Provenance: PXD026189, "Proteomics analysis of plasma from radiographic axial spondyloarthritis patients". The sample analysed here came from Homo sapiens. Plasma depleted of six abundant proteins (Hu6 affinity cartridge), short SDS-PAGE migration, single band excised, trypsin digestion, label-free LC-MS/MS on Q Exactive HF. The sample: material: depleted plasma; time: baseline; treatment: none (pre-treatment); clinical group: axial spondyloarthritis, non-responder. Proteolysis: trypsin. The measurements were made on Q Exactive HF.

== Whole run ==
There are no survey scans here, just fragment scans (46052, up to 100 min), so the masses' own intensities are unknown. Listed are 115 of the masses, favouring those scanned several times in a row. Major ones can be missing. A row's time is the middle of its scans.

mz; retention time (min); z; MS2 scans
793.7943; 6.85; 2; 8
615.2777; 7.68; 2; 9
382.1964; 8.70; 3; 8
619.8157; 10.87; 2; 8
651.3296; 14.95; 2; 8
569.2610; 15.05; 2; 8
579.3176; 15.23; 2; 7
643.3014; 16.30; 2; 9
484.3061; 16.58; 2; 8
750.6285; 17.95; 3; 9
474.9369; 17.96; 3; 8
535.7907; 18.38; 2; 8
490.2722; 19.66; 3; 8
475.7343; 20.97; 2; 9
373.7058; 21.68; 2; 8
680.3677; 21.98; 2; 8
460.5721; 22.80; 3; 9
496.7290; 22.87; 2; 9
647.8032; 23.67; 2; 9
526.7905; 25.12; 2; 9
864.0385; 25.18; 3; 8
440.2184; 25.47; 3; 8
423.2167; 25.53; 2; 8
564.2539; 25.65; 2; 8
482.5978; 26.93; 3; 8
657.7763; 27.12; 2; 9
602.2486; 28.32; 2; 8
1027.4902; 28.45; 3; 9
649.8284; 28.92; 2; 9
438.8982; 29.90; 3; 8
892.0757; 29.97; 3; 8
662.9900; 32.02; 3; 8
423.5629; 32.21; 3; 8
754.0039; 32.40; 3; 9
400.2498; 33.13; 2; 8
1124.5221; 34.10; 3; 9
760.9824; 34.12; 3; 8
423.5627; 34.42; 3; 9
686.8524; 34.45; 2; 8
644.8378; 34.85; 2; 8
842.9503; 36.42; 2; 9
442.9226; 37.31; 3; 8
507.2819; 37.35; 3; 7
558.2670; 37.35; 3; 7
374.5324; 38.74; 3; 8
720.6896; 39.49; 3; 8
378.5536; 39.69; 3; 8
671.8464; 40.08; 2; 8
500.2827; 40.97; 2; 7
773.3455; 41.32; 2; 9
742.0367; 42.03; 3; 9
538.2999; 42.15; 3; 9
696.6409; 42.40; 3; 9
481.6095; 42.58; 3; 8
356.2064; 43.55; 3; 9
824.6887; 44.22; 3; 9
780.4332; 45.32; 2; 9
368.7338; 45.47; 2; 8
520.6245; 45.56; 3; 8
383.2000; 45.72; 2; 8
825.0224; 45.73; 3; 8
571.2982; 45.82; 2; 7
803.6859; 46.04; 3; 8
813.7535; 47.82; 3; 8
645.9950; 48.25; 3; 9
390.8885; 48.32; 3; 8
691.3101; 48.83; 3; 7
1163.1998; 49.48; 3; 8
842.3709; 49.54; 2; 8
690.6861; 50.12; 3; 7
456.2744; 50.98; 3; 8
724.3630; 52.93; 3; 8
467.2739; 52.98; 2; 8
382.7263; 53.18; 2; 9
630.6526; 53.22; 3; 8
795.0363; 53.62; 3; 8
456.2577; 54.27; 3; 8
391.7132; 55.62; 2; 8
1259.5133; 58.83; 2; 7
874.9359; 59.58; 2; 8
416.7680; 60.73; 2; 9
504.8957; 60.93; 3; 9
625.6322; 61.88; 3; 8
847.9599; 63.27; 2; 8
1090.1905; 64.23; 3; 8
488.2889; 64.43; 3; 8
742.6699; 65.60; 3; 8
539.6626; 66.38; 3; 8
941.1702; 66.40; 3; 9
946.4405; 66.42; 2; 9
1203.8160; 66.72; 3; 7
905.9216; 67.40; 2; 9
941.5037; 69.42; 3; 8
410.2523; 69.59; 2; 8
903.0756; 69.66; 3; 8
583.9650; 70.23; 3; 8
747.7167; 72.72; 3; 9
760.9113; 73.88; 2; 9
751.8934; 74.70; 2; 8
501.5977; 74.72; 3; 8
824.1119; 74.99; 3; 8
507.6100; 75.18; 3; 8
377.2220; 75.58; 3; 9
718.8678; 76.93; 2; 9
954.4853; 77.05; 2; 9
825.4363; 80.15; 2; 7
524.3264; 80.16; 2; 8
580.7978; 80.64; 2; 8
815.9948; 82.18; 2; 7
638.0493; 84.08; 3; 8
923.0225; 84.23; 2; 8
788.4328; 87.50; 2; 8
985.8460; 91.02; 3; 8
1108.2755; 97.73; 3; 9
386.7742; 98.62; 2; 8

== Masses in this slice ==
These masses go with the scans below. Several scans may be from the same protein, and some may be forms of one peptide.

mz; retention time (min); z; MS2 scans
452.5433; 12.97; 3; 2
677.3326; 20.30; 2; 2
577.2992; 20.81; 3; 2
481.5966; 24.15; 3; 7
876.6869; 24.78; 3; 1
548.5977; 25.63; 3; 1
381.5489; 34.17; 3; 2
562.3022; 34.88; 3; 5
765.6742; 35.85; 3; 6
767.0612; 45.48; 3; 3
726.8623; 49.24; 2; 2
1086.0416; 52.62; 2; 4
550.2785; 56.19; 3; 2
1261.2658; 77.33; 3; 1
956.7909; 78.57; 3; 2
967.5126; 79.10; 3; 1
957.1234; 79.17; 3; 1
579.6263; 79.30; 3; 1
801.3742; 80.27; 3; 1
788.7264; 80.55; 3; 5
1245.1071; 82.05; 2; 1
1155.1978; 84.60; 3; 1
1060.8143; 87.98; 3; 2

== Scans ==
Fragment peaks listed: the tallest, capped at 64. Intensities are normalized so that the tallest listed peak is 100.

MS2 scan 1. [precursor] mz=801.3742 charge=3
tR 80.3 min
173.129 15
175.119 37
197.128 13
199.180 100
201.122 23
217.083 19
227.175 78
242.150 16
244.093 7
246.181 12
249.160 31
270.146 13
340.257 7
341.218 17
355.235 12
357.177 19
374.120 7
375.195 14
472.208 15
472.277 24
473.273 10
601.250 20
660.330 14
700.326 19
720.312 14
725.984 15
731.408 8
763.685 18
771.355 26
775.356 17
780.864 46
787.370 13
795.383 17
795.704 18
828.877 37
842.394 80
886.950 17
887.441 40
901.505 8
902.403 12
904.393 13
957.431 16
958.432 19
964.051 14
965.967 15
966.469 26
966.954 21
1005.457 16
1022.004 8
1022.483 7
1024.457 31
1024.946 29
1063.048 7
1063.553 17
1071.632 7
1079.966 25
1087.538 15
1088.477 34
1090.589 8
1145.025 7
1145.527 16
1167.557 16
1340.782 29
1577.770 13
Peptide call: no reliable match

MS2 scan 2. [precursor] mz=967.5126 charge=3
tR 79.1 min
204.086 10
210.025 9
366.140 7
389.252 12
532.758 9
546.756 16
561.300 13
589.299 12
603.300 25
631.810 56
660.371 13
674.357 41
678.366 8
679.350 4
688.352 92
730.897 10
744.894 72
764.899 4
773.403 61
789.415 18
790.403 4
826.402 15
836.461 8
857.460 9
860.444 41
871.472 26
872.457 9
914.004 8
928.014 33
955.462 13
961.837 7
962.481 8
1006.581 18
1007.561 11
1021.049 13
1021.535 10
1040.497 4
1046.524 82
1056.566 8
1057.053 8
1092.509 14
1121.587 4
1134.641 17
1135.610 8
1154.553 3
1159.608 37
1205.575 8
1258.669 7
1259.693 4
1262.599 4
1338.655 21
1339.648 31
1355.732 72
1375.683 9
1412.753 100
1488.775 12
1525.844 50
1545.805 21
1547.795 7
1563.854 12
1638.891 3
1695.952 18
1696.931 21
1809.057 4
Peptide call: KERGPEEEHLGILGPVIWAEVGDTIR
Estimated probability: 0.99
Other candidates: n/a
From: Ceruloplasmin (CP, P00450)
Fragment matches: 389.252 = y3 +TIR | 561.300 = y5 +GD | 660.371 = y6 +V | 789.415 = y7 +E | 860.444 = y8 +A | 1046.524 = y9 +W | 1159.608 = y10 +I | 1258.669 = y11 +V | 1355.732 = y12 +P | 678.366 = y12^2 | 1412.753 = y13 +G | 1525.844 = y14 +L | 1638.891 = y15 +I | 1695.952 = y16 +G | 1809.057 = y17 +L | 826.402 = b7 | 955.462 = b8 +E | 1092.509 = b9 +H | 546.756 = b9^2 | 1205.575 = b10 +L | 603.300 = b10^2 | 1262.599 = b11 +G | 631.810 = b11^2 | 1375.683 = b12 +I | 688.352 = b12^2 | 1488.775 = b13 +L | 744.894 = b13^2 | 1545.805 = b14 +G | 773.403 = b14^2 | 871.472 = b16^2 +PV | 928.014 = b17^2 +I | 1021.049 = b18^2 +W | 1056.566 = b19^2 +A | 679.350 = b6-H2O | 764.899 = b14-NH3^2 | 961.837 = parent-NH3^3

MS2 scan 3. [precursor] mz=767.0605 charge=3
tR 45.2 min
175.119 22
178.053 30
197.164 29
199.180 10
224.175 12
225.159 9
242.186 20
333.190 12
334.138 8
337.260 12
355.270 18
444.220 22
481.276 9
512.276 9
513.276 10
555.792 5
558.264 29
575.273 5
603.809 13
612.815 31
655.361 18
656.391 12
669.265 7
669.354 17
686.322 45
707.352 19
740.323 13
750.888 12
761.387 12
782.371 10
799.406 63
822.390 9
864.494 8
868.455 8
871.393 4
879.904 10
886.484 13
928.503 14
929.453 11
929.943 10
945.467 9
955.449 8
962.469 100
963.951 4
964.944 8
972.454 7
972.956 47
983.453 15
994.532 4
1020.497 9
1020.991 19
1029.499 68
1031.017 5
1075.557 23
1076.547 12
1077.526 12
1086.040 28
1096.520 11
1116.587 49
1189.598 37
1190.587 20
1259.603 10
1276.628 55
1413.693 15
Peptide call: KLISVDTEHSNIYLQNGPDR
Estimated probability: 0.99
Other candidates: n/a
From: Ceruloplasmin (CP, P00450)
Fragment matches: 175.119 = y1 +R | 444.220 = y4 +GPD | 558.264 = y5 +N | 686.322 = y6 +Q | 799.406 = y7 +L | 962.469 = y8 +Y | 1075.557 = y9 +I | 1189.598 = y10 +N | 1276.628 = y11 +S | 1413.693 = y12 +H | 707.352 = y12^2 | 822.390 = y14^2 +TE | 879.904 = y15^2 +D | 972.956 = y17^2 +SV | 1029.499 = y18^2 +I | 1086.040 = y19^2 +L | 242.186 = b2 +KL | 355.270 = b3 +I | 656.391 = b6 +SVD | 886.484 = b8 +TE | 512.276 = b9^2 +H | 555.792 = b10^2 +S | 612.815 = b11^2 +N | 669.354 = b12^2 +I | 750.888 = b13^2 +Y | 782.371 = y7-NH3 | 1259.603 = y11-NH3 | 871.393 = y15-NH3^2 | 963.951 = y17-H2O^2 | 1020.497 = y18-H2O^2 | 1020.991 = y18-NH3^2 | 1077.526 = y19-NH3^2 | 224.175 = b2-H2O | 225.159 = b2-NH3 | 337.260 = b3-H2O | 603.809 = b11-H2O^2 | 761.387 = parent-NH3^3

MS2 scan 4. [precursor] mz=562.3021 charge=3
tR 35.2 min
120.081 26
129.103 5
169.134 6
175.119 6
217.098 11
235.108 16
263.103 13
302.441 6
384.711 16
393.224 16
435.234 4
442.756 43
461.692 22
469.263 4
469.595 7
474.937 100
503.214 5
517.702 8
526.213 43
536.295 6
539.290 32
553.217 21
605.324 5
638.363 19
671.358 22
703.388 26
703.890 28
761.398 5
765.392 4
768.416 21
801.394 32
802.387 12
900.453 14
Peptide call: FDPVRGEVPPRYPR
Estimated probability: 0.90
Other candidates: n/a
From: Hemopexin (HPX, P02790)
Fragment matches: 175.119 = y1 +R | 435.234 = y3 +YP | 393.224 = y6^2 +PPR | 442.756 = y7^2 +V | 474.937 = y12^3 | 263.103 = b2 +FD | 801.394 = b7 | 900.453 = b8 +V | 671.358 = y5-NH3 | 768.416 = y6-NH3 | 384.711 = y6-NH3^2 | 605.324 = y10-NH3^2 | 703.388 = y12-NH3^2 | 235.108 = a2 | 539.290 = int PVRGE | 638.363 = int PVRGEV | 120.081 = imm F | 703.890 = y12-NH3^2 isotope

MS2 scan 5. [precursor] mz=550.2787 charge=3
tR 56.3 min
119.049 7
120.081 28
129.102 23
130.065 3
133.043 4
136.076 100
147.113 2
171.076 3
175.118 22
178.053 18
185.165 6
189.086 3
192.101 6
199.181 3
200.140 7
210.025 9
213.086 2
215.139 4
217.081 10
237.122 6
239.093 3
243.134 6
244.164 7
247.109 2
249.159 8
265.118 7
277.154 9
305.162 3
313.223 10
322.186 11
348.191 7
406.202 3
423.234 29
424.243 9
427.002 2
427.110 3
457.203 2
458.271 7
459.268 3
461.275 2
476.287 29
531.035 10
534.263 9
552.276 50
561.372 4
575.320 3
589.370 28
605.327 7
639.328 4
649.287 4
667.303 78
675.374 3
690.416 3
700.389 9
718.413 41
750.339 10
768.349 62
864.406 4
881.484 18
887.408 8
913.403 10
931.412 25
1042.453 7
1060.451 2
Peptide call: KALYLQ(deam)YTDETFR
Estimated probability: 0.99
Other candidates: n/a
From: Ceruloplasmin (CP, P00450)
Fragment matches: 175.118 = y1 +R | 322.186 = y2 +F | 423.234 = y3 +T | 552.276 = y4 +E | 667.303 = y5 +D | 768.349 = y6 +T | 931.412 = y7 +Y | 1060.451 = y8 +Q(deam) | 200.140 = b2 +KA | 313.223 = b3 +L | 476.287 = b4 +Y | 589.370 = b5 +L | 718.413 = b6 +Q(deam) | 305.162 = y2-NH3 | 534.263 = y4-H2O | 649.287 = y5-H2O | 750.339 = y6-H2O | 913.403 = y7-H2O | 457.203 = y7-H2O^2 | 1042.453 = y8-H2O | 458.271 = b4-H2O | 561.372 = a5 | 690.416 = a6 | 189.086 = int TD-CO | 215.139 = int LQ(deam)-CO | 217.081 = int TD | 237.122 = int YT-CO | 243.134 = int LQ(deam) | 247.109 = int YT-H2O | 249.159 = int LY-CO | 265.118 = int YT | 277.154 = int LY | 348.191 = int ALY | 461.275 = int ALYL | 120.081 = imm F | 136.076 = imm Y

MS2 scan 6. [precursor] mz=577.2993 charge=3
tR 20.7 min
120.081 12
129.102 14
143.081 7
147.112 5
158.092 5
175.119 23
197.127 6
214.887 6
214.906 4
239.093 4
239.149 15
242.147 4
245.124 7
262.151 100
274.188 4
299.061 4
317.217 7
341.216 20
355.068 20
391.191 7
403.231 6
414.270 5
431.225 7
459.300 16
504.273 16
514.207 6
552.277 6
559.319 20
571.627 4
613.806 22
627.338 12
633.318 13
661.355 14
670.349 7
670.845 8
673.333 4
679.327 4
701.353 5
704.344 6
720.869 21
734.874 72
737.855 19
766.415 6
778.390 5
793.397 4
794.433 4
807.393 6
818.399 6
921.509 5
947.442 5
Peptide call: VRQ(deam)LERENAELESR
Estimated probability: 0.98
Other candidates: n/a
Fragment matches: 175.119 = y1 +R | 262.151 = y2 +S | 391.191 = y3 +E | 504.273 = y4 +L | 633.318 = y5 +E | 704.344 = y6 +A | 818.399 = y7 +N | 947.442 = y8 +E | 552.277 = y9^2 +R | 673.333 = y11^2 +LE | 737.855 = y12^2 +Q(deam) | 627.338 = b5 | 613.806 = b10^2 | 670.349 = b11^2 +L | 734.874 = b12^2 +E | 778.390 = b13^2 +S | 158.092 = y1-NH3 | 245.124 = y2-NH3 | 807.393 = y13-NH3^2 | 239.149 = b2-NH3 | 120.081 = b2-NH3^2 | 766.415 = b6-NH3 | 661.355 = b11-H2O^2 | 571.627 = parent-NH3^3 | 670.845 = b11^2 isotope

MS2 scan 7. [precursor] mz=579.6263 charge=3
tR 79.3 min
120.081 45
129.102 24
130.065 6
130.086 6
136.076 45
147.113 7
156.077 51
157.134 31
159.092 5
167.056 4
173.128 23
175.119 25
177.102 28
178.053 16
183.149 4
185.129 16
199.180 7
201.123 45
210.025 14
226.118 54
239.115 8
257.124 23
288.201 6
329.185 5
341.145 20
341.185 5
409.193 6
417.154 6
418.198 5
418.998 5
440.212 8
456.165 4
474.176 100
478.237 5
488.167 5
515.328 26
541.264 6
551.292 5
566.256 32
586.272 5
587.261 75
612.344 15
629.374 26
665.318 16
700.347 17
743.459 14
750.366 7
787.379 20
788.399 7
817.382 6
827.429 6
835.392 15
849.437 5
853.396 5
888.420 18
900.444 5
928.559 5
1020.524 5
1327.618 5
Peptide call: ALPQPQ(deam)NVTSLLGC(cam)TH
Estimated probability: 0.40
Other candidates: ALPQPQN(deam)VTSLLGC(cam)TH (0.35); ALPQ(deam)PQNVTSLLGC(cam)TH (0.20)
From: Hemopexin (HPX, P02790)
Fragment matches under the best match: 156.077 = y1 +H | 257.124 = y2 +T | 417.154 = y3 +C(cam) | 474.176 = y4 +G | 587.261 = y5 +L | 700.347 = y6 +L | 787.379 = y7 +S | 888.420 = y8 +T | 1327.618 = y12 | 185.129 = b2 +AL | 750.366 = b7 | 849.437 = b8 +V | 239.115 = y2-H2O | 456.165 = y4-H2O | 157.134 = a2 | 341.145 = int PQ(deam)N | 440.212 = int PQ(deam)NV | 541.264 = int PQ(deam)NVT | 566.256 = int PQPQ(deam)N

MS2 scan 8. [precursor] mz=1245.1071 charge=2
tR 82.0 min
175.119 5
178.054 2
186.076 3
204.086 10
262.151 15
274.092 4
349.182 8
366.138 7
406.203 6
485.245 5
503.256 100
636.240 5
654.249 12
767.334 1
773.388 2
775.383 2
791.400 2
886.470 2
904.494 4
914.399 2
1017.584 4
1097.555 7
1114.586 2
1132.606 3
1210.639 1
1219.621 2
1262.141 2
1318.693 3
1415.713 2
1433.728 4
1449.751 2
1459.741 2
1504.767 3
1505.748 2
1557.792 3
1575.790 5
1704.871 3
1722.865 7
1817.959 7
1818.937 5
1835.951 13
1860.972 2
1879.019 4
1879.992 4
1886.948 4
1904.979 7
Peptide call: EVGTPHGIILDSVDAAFIC(triox)PGSSR
Estimated probability: 0.90
Other candidates: n/a
From: Hemopexin (HPX, P02790)
Fragment matches: 175.119 = y1 +R | 262.151 = y2 +S | 349.182 = y3 +S | 406.203 = y4 +G | 503.256 = y5 +P | 654.249 = y6 +C(triox) | 767.334 = y7 +I | 914.399 = y8 +F | 791.400 = b8 | 904.494 = b9 +I | 1017.584 = b10 +L | 1132.606 = b11 +D | 1219.621 = b12 +S | 1318.693 = b13 +V | 1433.728 = b14 +D | 1504.767 = b15 +A | 1575.790 = b16 +A | 1722.865 = b17 +F | 1835.951 = b18 +I | 485.245 = y5-H2O | 636.240 = y6-H2O | 773.388 = b8-H2O | 886.470 = b9-H2O | 1114.586 = b11-H2O | 1415.713 = b14-H2O | 1557.792 = b16-H2O | 1704.871 = b17-H2O | 1817.959 = b18-H2O

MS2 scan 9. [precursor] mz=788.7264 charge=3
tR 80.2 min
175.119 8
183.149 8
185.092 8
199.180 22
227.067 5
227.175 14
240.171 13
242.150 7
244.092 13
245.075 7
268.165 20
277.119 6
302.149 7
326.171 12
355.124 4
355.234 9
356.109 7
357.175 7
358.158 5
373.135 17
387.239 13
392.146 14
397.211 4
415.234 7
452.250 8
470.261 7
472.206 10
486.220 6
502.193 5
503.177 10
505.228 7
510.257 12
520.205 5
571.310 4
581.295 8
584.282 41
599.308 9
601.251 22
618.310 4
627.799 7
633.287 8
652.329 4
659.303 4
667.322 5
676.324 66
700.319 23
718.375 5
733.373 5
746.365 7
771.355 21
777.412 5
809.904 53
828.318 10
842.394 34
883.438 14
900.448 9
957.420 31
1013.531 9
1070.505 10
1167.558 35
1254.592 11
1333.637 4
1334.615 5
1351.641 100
Peptide call: LLQDEFPGIPSPLDAAVEC(cam)HR
Estimated probability: 0.99
Other candidates: n/a
From: Hemopexin (HPX, P02790)
Fragment matches: 175.119 = y1 +R | 472.206 = y3 +C(cam)H | 601.251 = y4 +E | 700.319 = y5 +V | 771.355 = y6 +A | 842.394 = y7 +A | 957.420 = y8 +D | 1070.505 = y9 +L | 1167.558 = y10 +P | 584.282 = y10^2 | 1254.592 = y11 +S | 627.799 = y11^2 | 1351.641 = y12 +P | 676.324 = y12^2 | 809.904 = y15^2 +PGI | 883.438 = y16^2 +F | 227.175 = b2 +LL | 355.234 = b3 +Q | 470.261 = b4 +D | 599.308 = b5 +E | 746.365 = b6 +F | 900.448 = b8 +PG | 1013.531 = b9 +I | 1333.637 = y12-H2O | 1334.615 = y12-NH3 | 667.322 = y12-H2O^2 | 452.250 = b4-H2O | 581.295 = b5-H2O | 199.180 = a2 | 571.310 = a5 | 718.375 = a6 | 185.092 = int PS | 227.067 = int DE-H2O | 242.150 = int LQ | 244.092 = int QD | 245.075 = int DE | 268.165 = int PGI | 277.119 = int EF | 302.149 = int FPG | 326.171 = int PLD | 355.124 = int QDE-H2O | 357.175 = int LQD | 373.135 = int QDE | 392.146 = int DEF | 397.211 = int PLDA | 415.234 = int FPGI | 486.220 = int LQDE | 510.257 = int PSPLD | 520.205 = int QDEF

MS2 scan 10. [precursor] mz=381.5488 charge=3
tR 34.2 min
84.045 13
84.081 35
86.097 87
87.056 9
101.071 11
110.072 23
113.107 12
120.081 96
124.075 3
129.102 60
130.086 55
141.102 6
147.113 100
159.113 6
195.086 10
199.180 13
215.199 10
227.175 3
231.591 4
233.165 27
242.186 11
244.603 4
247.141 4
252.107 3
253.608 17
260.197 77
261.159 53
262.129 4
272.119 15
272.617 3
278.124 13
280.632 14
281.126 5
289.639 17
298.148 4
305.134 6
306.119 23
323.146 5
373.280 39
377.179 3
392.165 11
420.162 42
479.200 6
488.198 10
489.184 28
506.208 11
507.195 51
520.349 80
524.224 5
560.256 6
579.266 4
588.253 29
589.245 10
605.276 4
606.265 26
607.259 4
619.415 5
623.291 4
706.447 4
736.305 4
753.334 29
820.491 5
Peptide call: QGHNSVFLIK
Estimated probability: 0.99
Other candidates: n/a
From: Hemopexin (HPX, P02790)
Fragment matches: 147.113 = y1 +K | 260.197 = y2 +I | 373.280 = y3 +L | 520.349 = y4 +F | 619.415 = y5 +V | 706.447 = y6 +S | 820.491 = y7 +N | 323.146 = b3 +QGH | 524.224 = b5 +NS | 623.291 = b6 +V | 129.102 = y1-H2O | 130.086 = y1-NH3 | 242.186 = y2-H2O | 305.134 = b3-H2O | 306.119 = b3-NH3 | 420.162 = b4-NH3 | 506.208 = b5-H2O | 507.195 = b5-NH3 | 253.608 = b5-H2O^2 | 605.276 = b6-H2O | 606.265 = b6-NH3 | 753.334 = b7-NH3 | 101.071 = a1 | 195.086 = int GH | 199.180 = int LI-CO | 227.175 = int LI | 233.165 = int FL-CO | 252.107 = int HN | 261.159 = int FL | 84.045 = imm Q-NH3 | 84.081 = imm K-NH3 | 86.097 = imm L/I | 87.056 = imm N | 110.072 = imm H | 120.081 = imm F

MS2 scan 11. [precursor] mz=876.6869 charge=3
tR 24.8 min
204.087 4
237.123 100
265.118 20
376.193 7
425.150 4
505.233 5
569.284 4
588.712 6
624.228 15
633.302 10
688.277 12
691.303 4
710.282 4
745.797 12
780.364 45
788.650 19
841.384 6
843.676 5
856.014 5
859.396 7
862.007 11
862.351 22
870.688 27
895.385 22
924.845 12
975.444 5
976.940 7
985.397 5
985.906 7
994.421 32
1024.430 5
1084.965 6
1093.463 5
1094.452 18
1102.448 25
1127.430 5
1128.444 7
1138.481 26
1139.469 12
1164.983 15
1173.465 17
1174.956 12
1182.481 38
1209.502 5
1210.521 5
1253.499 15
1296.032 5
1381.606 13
Peptide call: TYC(cam)SEPEKVDKDNEDFQESNR with a calcium ion in place of two protons (+37.947 Da) (unlocalised)
Estimated probability: 0.90
Other candidates: n/a
From: Ceruloplasmin (CP, P00450)
Fragment matches: 376.193 = y3 +SNR | 505.233 = y4 +E | 633.302 = y5 +Q | 780.364 = y6 +F | 895.385 = y7 +D | 1024.430 = y8 +E | 1138.481 = y9 +N | 1253.499 = y10 +D | 1381.606 = y11 +K | 691.303 = y11^2 | 994.421 = y16^2 | 1102.448 = y18^2 +SE | 1182.481 = y19^2 +C(cam) | 788.650 = y19^3 | 265.118 = b2 +TY | 425.150 = b3 +C(cam) | 624.228 = b10^2 | 688.277 = b11^2 +K | 745.797 = b12^2 +D | 924.845 = b15^2 +NED | 985.397 = y16-H2O^2 | 985.906 = y16-NH3^2 | 1093.463 = y18-H2O^2 | 1173.465 = y19-H2O^2 | 237.123 = a2 | 870.688 = parent-H2O^3

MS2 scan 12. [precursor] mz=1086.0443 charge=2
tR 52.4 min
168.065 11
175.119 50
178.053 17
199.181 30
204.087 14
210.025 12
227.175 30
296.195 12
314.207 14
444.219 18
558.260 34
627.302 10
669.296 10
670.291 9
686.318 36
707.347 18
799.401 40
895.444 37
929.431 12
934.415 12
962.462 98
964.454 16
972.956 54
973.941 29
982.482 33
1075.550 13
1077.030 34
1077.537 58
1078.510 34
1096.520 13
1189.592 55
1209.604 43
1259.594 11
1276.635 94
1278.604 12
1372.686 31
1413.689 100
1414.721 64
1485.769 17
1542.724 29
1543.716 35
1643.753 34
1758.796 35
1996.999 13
Compared with scan 3, the neutral mass is about 128.09 Da lighter. Recurring here: scan 3's y7, y8, y9, y10, y11, y12, y12^2 and y17^2.
Peptide call: LISVDTEHSNIYLQNGPDR
Estimated probability: 0.99
Other candidates: n/a
From: Ceruloplasmin (CP, P00450)
Fragment matches: 175.119 = y1 +R | 444.219 = y4 +GPD | 558.260 = y5 +N | 686.318 = y6 +Q | 799.401 = y7 +L | 962.462 = y8 +Y | 1075.550 = y9 +I | 1189.592 = y10 +N | 1276.635 = y11 +S | 1413.689 = y12 +H | 707.347 = y12^2 | 1542.724 = y13 +E | 1643.753 = y14 +T | 1758.796 = y15 +D | 929.431 = y16^2 +V | 972.956 = y17^2 +S | 227.175 = b2 +LI | 314.207 = b3 +S | 895.444 = b8 | 982.482 = b9 +S | 1096.520 = b10 +N | 1209.604 = b11 +I | 1372.686 = b12 +Y | 1485.769 = b13 +L | 669.296 = y6-NH3 | 1259.594 = y11-NH3 | 964.454 = y17-NH3^2 | 296.195 = b3-H2O | 1078.510 = b10-H2O | 199.181 = a2 | 1077.030 = parent-H2O^2 | 1077.537 = parent-NH3^2 | 1543.716 = y13 isotope

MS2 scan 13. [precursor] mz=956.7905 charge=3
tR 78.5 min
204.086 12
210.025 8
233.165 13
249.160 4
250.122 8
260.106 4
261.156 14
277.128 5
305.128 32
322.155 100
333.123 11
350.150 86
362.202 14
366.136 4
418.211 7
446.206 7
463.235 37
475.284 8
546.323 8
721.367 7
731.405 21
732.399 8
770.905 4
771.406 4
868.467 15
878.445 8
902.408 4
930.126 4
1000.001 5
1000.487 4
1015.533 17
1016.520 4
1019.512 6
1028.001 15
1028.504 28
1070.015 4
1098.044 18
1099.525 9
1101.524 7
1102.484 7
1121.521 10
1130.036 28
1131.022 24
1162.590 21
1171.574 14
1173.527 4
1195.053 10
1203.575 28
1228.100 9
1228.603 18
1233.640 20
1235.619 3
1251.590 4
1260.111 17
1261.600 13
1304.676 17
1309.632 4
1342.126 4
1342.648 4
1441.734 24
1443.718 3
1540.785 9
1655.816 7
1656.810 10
Peptide call: WYLFGM(ox)GNEVDVHAAFFHGQALTNK
Estimated probability: 0.99
Other candidates: n/a
From: Ceruloplasmin (CP, P00450)
Fragment matches: 261.156 = y2 +NK | 362.202 = y3 +T | 475.284 = y4 +L | 546.323 = y5 +A | 731.405 = y7 +GQ | 868.467 = y8 +H | 1015.533 = y9 +F | 1162.590 = y10 +F | 1233.640 = y11 +A | 1304.676 = y12 +A | 1441.734 = y13 +H | 721.367 = y13^2 | 770.905 = y14^2 +V | 1655.816 = y15 +D | 1028.001 = y19^2 | 1101.524 = y20^2 +M(ox) | 1130.036 = y21^2 +G | 1203.575 = y22^2 +F | 1260.111 = y23^2 +L | 350.150 = b2 +WY | 463.235 = b3 +L | 1121.521 = y21-NH3^2 | 1171.574 = y22-CH4SO^2 | 1195.053 = y22-NH3^2 | 1251.590 = y23-NH3^2 | 322.155 = a2 | 771.406 = y14^2 isotope | 1028.504 = y19^2 isotope | 1656.810 = y15 isotope

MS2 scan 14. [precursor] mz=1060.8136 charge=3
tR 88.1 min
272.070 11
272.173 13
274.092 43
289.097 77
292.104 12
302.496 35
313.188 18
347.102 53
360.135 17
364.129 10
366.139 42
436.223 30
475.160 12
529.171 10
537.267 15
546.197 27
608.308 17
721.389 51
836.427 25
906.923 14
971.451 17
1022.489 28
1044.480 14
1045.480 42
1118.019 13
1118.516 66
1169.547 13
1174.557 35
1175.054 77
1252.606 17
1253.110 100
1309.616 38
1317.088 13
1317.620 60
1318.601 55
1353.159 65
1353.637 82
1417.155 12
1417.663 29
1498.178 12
Peptide call: GEC(cam)QAEGVLFFQ(deam)GDREWFWDLATGTMK at M+1
Estimated probability: 0.90
Other candidates: n/a
From: Hemopexin (HPX, P02790)
Fragment matches: 436.223 = y4 | 537.267 = y5 +T | 608.308 = y6 +A | 721.389 = y7 +L | 836.427 = y8 +D | 1022.489 = y9 +W | 1169.547 = y10 +F | 906.923 = y15^2 | 971.451 = y16^2 +Q(deam) | 1118.516 = y18^2 +FF | 1175.054 = y19^2 +L | 1253.110 = y21^2 +GV | 1317.620 = y22^2 +E | 1353.159 = y23^2 +A | 1417.155 = y24^2 +Q | 347.102 = b3 +GEC(cam) | 475.160 = b4 +Q | 546.197 = b5 +A | 529.171 = b5-NH3 | 289.097 = int C(cam)Q | 360.135 = int C(cam)QA | 1417.663 = y24^2 isotope

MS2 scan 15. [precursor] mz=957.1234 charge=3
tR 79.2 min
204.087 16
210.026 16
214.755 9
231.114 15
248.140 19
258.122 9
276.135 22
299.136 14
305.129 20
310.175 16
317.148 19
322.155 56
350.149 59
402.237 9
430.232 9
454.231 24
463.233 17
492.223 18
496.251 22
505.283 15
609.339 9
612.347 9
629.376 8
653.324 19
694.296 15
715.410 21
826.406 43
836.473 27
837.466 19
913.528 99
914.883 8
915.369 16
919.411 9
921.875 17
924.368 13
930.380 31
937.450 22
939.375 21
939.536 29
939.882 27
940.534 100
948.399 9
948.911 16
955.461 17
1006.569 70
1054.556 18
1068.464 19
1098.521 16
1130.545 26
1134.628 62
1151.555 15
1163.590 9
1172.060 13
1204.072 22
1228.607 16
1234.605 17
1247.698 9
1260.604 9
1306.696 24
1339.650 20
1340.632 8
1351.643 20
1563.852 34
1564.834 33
Peptide call: WYLFGM(ox)GNEVDVHAAFFHGQ(deam)ALTNK
Estimated probability: 0.20
Other candidates: WYLFGM(ox)GNEVDVHAAFFHGQALTN(deam)K (0.15)
From: Ceruloplasmin (CP, P00450), if the peptide is right
Fragment matches under the best match: 1163.590 = y10 | 1234.605 = y11 +A | 653.324 = y12^2 +A | 1130.545 = y21^2 | 1204.072 = y22^2 +F | 1260.604 = y23^2 +L | 350.149 = b2 +WY | 463.233 = b3 +L | 1098.521 = y21-CH4SO^2 | 1172.060 = y22-CH4SO^2 | 1228.607 = y23-CH4SO^2 | 322.155 = a2

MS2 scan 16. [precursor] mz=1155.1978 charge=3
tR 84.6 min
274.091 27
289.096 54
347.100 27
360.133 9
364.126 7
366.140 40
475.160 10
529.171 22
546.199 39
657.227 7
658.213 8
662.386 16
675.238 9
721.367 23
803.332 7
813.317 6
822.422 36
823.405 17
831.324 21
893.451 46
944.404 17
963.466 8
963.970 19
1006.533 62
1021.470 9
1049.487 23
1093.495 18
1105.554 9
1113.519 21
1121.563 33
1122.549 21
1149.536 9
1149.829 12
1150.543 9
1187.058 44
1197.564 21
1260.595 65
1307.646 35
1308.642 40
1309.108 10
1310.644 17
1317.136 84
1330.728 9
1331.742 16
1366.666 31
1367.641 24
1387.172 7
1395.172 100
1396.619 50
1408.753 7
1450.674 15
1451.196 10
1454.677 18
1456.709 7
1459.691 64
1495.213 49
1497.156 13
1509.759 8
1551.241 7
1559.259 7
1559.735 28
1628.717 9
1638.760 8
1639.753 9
Peptide call: GEC(cam)QAEGVLFFQGDREWFWDLATGTMKER
Estimated probability: 0.99
Other candidates: n/a
From: Hemopexin (HPX, P02790)
Fragment matches: 721.367 = y6 | 822.422 = y7 +T | 893.451 = y8 +A | 1006.533 = y9 +L | 1121.563 = y10 +D | 1307.646 = y11 +W | 963.466 = y15^2 | 1049.487 = y17^2 +GD | 1113.519 = y18^2 +Q | 1187.058 = y19^2 +F | 1260.595 = y20^2 +F | 1317.136 = y21^2 +L | 1366.666 = y22^2 +V | 1395.172 = y23^2 +G | 1459.691 = y24^2 +E | 1495.213 = y25^2 +A | 1559.259 = y26^2 +Q | 347.100 = b3 +GEC(cam) | 475.160 = b4 +Q | 546.199 = b5 +A | 675.238 = b6 +E | 831.324 = b8 +GV | 944.404 = b9 +L | 1308.642 = y21-NH3^2 | 1450.674 = y24-H2O^2 | 1451.196 = y24-NH3^2 | 529.171 = b5-NH3 | 657.227 = b6-H2O | 658.213 = b6-NH3 | 813.317 = b8-H2O | 803.332 = a8 | 1149.536 = parent-NH3^3 | 289.096 = int C(cam)Q | 360.133 = int C(cam)QA | 963.970 = y15^2 isotope

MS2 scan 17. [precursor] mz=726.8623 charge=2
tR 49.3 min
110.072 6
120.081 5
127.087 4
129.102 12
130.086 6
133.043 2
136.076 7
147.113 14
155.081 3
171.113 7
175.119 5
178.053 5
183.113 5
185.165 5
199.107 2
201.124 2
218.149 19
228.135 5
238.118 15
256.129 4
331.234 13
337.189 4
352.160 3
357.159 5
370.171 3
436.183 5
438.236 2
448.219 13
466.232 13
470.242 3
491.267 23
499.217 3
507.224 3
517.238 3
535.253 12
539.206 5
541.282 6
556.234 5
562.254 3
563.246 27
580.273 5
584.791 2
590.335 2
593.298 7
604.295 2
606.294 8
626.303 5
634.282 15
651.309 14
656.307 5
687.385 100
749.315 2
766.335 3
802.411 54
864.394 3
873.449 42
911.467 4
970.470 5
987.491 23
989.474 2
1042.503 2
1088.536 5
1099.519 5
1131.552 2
Peptide call: no peptide assigned

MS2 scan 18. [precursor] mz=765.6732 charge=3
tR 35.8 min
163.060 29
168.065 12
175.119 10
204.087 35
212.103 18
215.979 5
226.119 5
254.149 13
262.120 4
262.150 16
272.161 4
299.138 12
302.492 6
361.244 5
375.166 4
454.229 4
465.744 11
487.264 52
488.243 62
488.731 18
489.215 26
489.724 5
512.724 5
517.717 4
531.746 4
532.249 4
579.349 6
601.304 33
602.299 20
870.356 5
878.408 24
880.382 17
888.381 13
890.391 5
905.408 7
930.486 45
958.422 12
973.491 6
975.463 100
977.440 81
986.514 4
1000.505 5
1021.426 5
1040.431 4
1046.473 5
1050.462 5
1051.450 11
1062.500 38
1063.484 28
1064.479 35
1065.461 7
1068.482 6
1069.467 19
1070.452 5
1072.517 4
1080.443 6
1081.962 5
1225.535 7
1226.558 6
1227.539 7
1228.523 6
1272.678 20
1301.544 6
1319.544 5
Peptide call: FNKNNEGTYYSPN(deam)YN(deam)PQSR
Estimated probability: 0.60
Other candidates: FNKNNEGTYYSPN(deam)YNPQ(deam)SR (0.25)
From: Ceruloplasmin (CP, P00450)
Fragment matches under the best match: 175.119 = y1 +R | 262.150 = y2 +S | 487.264 = y4 +PQ | 602.299 = y5 +N(deam) | 880.382 = y7 +N(deam)Y | 977.440 = y8 +P | 489.215 = y8^2 | 1064.479 = y9 +S | 1227.539 = y10 +Y | 262.120 = b2 +FN | 905.408 = b8 | 1068.482 = b9 +Y | 1046.473 = y9-H2O | 1065.461 = y18-H2O^2 | 888.381 = b8-NH3 | 1050.462 = b9-H2O | 1051.450 = b9-NH3 | 1301.544 = b11-NH3

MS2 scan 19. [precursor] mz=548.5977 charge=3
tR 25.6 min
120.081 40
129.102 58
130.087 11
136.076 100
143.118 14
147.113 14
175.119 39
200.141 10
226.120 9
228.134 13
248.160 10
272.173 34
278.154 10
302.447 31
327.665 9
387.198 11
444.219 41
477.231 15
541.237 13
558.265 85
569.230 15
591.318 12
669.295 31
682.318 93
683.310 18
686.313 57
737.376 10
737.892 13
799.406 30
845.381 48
Relative to scan 12, this peptide measures about 527.30 Da lighter. Shared peaks include scan 12's y1, y4, y5, y6 and y7. Moved by the same mass: scan 12's b10 to 569.230 (b5 here), b11 to 682.318 (b6 here), b12 to 845.381 (b7 here).
Peptide call: TEHSNIYLQNGPDR
Estimated probability: 0.99
Other candidates: n/a
From: Ceruloplasmin (CP, P00450)
Fragment matches: 175.119 = y1 +R | 387.198 = y3 +PD | 444.219 = y4 +G | 558.265 = y5 +N | 686.313 = y6 +Q | 799.406 = y7 +L | 569.230 = b5 | 682.318 = b6 +I | 845.381 = b7 +Y | 541.237 = y5-NH3 | 669.295 = y6-NH3 | 200.141 = int NI-CO | 228.134 = int NI | 136.076 = imm Y

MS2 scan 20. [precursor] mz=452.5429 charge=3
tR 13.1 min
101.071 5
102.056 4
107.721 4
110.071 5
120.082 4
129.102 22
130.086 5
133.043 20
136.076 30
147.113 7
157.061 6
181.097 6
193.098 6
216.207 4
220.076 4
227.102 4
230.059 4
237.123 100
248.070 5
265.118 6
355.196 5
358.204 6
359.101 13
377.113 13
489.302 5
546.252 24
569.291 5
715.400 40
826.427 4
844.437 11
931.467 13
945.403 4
Against scan 11, the neutral mass is about 1272.43 Da lighter. Shared peaks include scan 11's b2. Shifted by that mass, divided by the ion's charge: that scan's y16^2 to 358.204 (y6^2 here), y19^2 to 546.252 (y9^2 here).
Peptide call: TYC(cam)SEPEKVDK
Estimated probability: 0.99
Other candidates: n/a
From: Ceruloplasmin (CP, P00450)
Fragment matches: 147.113 = y1 +K | 489.302 = y4 +KVD | 715.400 = y6 +PE | 358.204 = y6^2 | 844.437 = y7 +E | 931.467 = y8 +S | 546.252 = y9^2 +C(cam) | 265.118 = b2 +TY | 129.102 = y1-H2O | 130.086 = y1-NH3 | 826.427 = y7-H2O | 237.123 = a2 | 220.076 = int C(cam)S-CO | 227.102 = int EP | 230.059 = int C(cam)S-H2O | 248.070 = int C(cam)S | 355.196 = int PEK | 359.101 = int C(cam)SE-H2O | 377.113 = int C(cam)SE | 569.291 = int PEKVD | 102.056 = imm E | 133.043 = imm C(cam) | 136.076 = imm Y

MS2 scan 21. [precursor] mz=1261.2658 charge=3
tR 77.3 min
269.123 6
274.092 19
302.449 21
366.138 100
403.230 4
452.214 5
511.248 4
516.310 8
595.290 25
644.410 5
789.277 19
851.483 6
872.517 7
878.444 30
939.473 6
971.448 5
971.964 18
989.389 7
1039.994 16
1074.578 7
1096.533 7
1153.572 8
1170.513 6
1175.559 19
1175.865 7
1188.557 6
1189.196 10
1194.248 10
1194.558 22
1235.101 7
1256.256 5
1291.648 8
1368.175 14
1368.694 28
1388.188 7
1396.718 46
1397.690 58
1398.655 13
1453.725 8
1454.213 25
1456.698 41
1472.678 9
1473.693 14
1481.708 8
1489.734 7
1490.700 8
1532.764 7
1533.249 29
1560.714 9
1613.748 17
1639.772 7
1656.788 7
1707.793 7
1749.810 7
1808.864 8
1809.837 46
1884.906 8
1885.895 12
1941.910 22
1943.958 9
Peptide call: SLGPN(deam)SC(cam)SANGPGLYLIHGPN(deam)LYC(cam)YSDVEKLNAAK
Estimated probability: 0.55
Other candidates: SLGPN(deam)SC(cam)SAN(deam)GPGLYLIHGPNLYC(cam)YSDVEKLNAAK (0.35)
From: Hemopexin (HPX, P02790)
Fragment matches under the best match: 403.230 = y4 | 516.310 = y5 +L | 644.410 = y6 +K | 872.517 = y8 +VE | 1074.578 = y10 +SD | 1397.690 = y12 +C(cam)Y | 1560.714 = y13 +Y | 1885.895 = y16 +PN(deam)L | 971.964 = y17^2 +G | 1153.572 = y20^2 +LIH | 1235.101 = y21^2 +Y | 1291.648 = y22^2 +L | 1368.694 = y24^2 +PG | 1454.213 = y26^2 +NG | 1489.734 = y27^2 +A | 1533.249 = y28^2 +S | 1656.788 = y30^2 +SC(cam) | 1194.558 = y33^3 +GPN(deam) | 989.389 = b10 | 1388.188 = y25-H2O^2 | 452.214 = b5-H2O | 1809.837 = b34-NH3^2 | 269.123 = int NGP

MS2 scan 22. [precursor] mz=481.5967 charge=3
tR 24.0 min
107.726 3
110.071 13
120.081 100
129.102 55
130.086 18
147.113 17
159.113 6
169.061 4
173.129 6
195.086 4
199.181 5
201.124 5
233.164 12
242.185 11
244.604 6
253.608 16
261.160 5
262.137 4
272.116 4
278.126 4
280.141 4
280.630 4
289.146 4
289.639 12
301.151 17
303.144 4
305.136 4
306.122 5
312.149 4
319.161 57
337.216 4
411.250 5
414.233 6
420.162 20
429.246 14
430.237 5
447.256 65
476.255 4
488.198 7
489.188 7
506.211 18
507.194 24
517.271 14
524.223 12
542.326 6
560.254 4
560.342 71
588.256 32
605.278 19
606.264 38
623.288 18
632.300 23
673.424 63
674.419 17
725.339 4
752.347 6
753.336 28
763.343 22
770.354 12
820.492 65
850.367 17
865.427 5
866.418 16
Relative to scan 10, the neutral mass is about 300.14 Da heavier. Recurring here: scan 10's b5, b6 and y1. Moved by the same mass: scan 10's y2 to 560.342 (y5 here), y3 to 673.424 (y6 here), y4 to 820.492 (y7 here).
Peptide call: QGHNSVFLIKGDK
Estimated probability: 0.99
Other candidates: n/a
From: Hemopexin (HPX, P02790)
Fragment matches: 147.113 = y1 +K | 262.137 = y2 +D | 319.161 = y3 +G | 447.256 = y4 +K | 560.342 = y5 +I | 673.424 = y6 +L | 337.216 = y6^2 | 820.492 = y7 +F | 524.223 = b5 | 623.288 = b6 +V | 312.149 = b6^2 | 770.354 = b7 +F | 129.102 = y1-H2O | 130.086 = y1-NH3 | 301.151 = y3-H2O | 429.246 = y4-H2O | 542.326 = y5-H2O | 169.061 = b2-NH3 | 305.136 = b3-H2O | 306.122 = b3-NH3 | 420.162 = b4-NH3 | 506.211 = b5-H2O | 507.194 = b5-NH3 | 253.608 = b5-H2O^2 | 605.278 = b6-H2O | 606.264 = b6-NH3 | 303.144 = b6-H2O^2 | 752.347 = b7-H2O | 753.336 = b7-NH3 | 865.427 = b8-H2O | 866.418 = b8-NH3 | 195.086 = int GH | 233.164 = int FL-CO | 242.185 = int IK | 261.160 = int FL | 414.233 = int IKGD | 110.071 = imm H | 120.081 = imm F

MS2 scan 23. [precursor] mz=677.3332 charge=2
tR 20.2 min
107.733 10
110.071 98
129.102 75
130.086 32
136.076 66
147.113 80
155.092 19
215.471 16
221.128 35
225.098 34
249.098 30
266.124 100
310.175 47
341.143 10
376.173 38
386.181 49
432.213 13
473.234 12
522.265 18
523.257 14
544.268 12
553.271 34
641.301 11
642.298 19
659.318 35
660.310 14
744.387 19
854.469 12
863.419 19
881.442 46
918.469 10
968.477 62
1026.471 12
Peptide call: TFHSHGITYYK
Estimated probability: 0.99
Other candidates: n/a
From: Ceruloplasmin (CP, P00450)
Fragment matches: 147.113 = y1 +K | 310.175 = y2 +Y | 473.234 = y3 +Y | 744.387 = y6 +GIT | 968.477 = y8 +SH | 553.271 = y9^2 +H | 386.181 = b3 +TFH | 129.102 = y1-H2O | 130.086 = y1-NH3 | 544.268 = y9-H2O^2 | 863.419 = b8-H2O | 432.213 = b8-H2O^2 | 1026.471 = b9-H2O | 221.128 = a2 | 225.098 = int HS | 110.071 = imm H | 136.076 = imm Y

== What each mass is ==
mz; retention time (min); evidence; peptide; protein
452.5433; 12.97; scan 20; TYC(cam)SEPEKVDK; CP
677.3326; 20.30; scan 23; TFHSHGITYYK; CP
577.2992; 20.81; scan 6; VRQ(deam)LERENAELESR; -
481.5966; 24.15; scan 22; QGHNSVFLIKGDK; HPX
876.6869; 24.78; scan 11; TYC(cam)SEPEKVDKDNEDFQESNR with a calcium ion in place of two protons (+37.947 Da) (unlocalised); CP
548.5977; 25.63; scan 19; TEHSNIYLQNGPDR; CP
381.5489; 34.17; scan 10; QGHNSVFLIK; HPX
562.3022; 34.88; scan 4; FDPVRGEVPPRYPR; HPX
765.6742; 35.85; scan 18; FNKNNEGTYYSPN(deam)YN(deam)PQSR (site uncertain); CP
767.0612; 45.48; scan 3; KLISVDTEHSNIYLQNGPDR; CP
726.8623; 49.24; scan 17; unlabelled; -
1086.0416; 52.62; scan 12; LISVDTEHSNIYLQNGPDR; CP
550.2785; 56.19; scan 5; KALYLQ(deam)YTDETFR; CP
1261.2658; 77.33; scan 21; SLGPN(deam)SC(cam)SANGPGLYLIHGPN(deam)LYC(cam)YSDVEKLNAAK (site uncertain); HPX
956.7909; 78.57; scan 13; WYLFGM(ox)GNEVDVHAAFFHGQALTNK; CP
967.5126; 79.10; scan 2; KERGPEEEHLGILGPVIWAEVGDTIR; CP
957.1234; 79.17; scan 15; WYLFGM(ox)GNEVDVHAAFFHGQ(deam)ALTNK (only a guess); CP, if the peptide is right
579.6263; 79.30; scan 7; ALPQPQ(deam)NVTSLLGC(cam)TH (site uncertain); HPX
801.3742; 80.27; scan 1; unlabelled; -
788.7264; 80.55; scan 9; LLQDEFPGIPSPLDAAVEC(cam)HR; HPX
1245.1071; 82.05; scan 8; EVGTPHGIILDSVDAAFIC(triox)PGSSR; HPX
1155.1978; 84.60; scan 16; GEC(cam)QAEGVLFFQGDREWFWDLATGTMKER; HPX
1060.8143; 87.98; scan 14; GEC(cam)QAEGVLFFQ(deam)GDREWFWDLATGTMK at M+1; HPX

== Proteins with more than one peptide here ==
- Scans 2, 3, 5, 11, 12, 13, 18, 19, 20 and 23: 10 peptides of Ceruloplasmin (CP, P00450). These scans cover residues 43-62, 69-81, 118-128, 238-258, 283-307, 437-462 and 482-500 of its 1065 residues. Scan 15 may belong here too.
- Scans 4, 7, 8, 9, 10, 14, 16, 21 and 22: 9 peptides of Hemopexin (HPX, P02790). These scans cover residues 103-115, 131-180, 209-222, 348-371 and 412-462 of its 462 residues.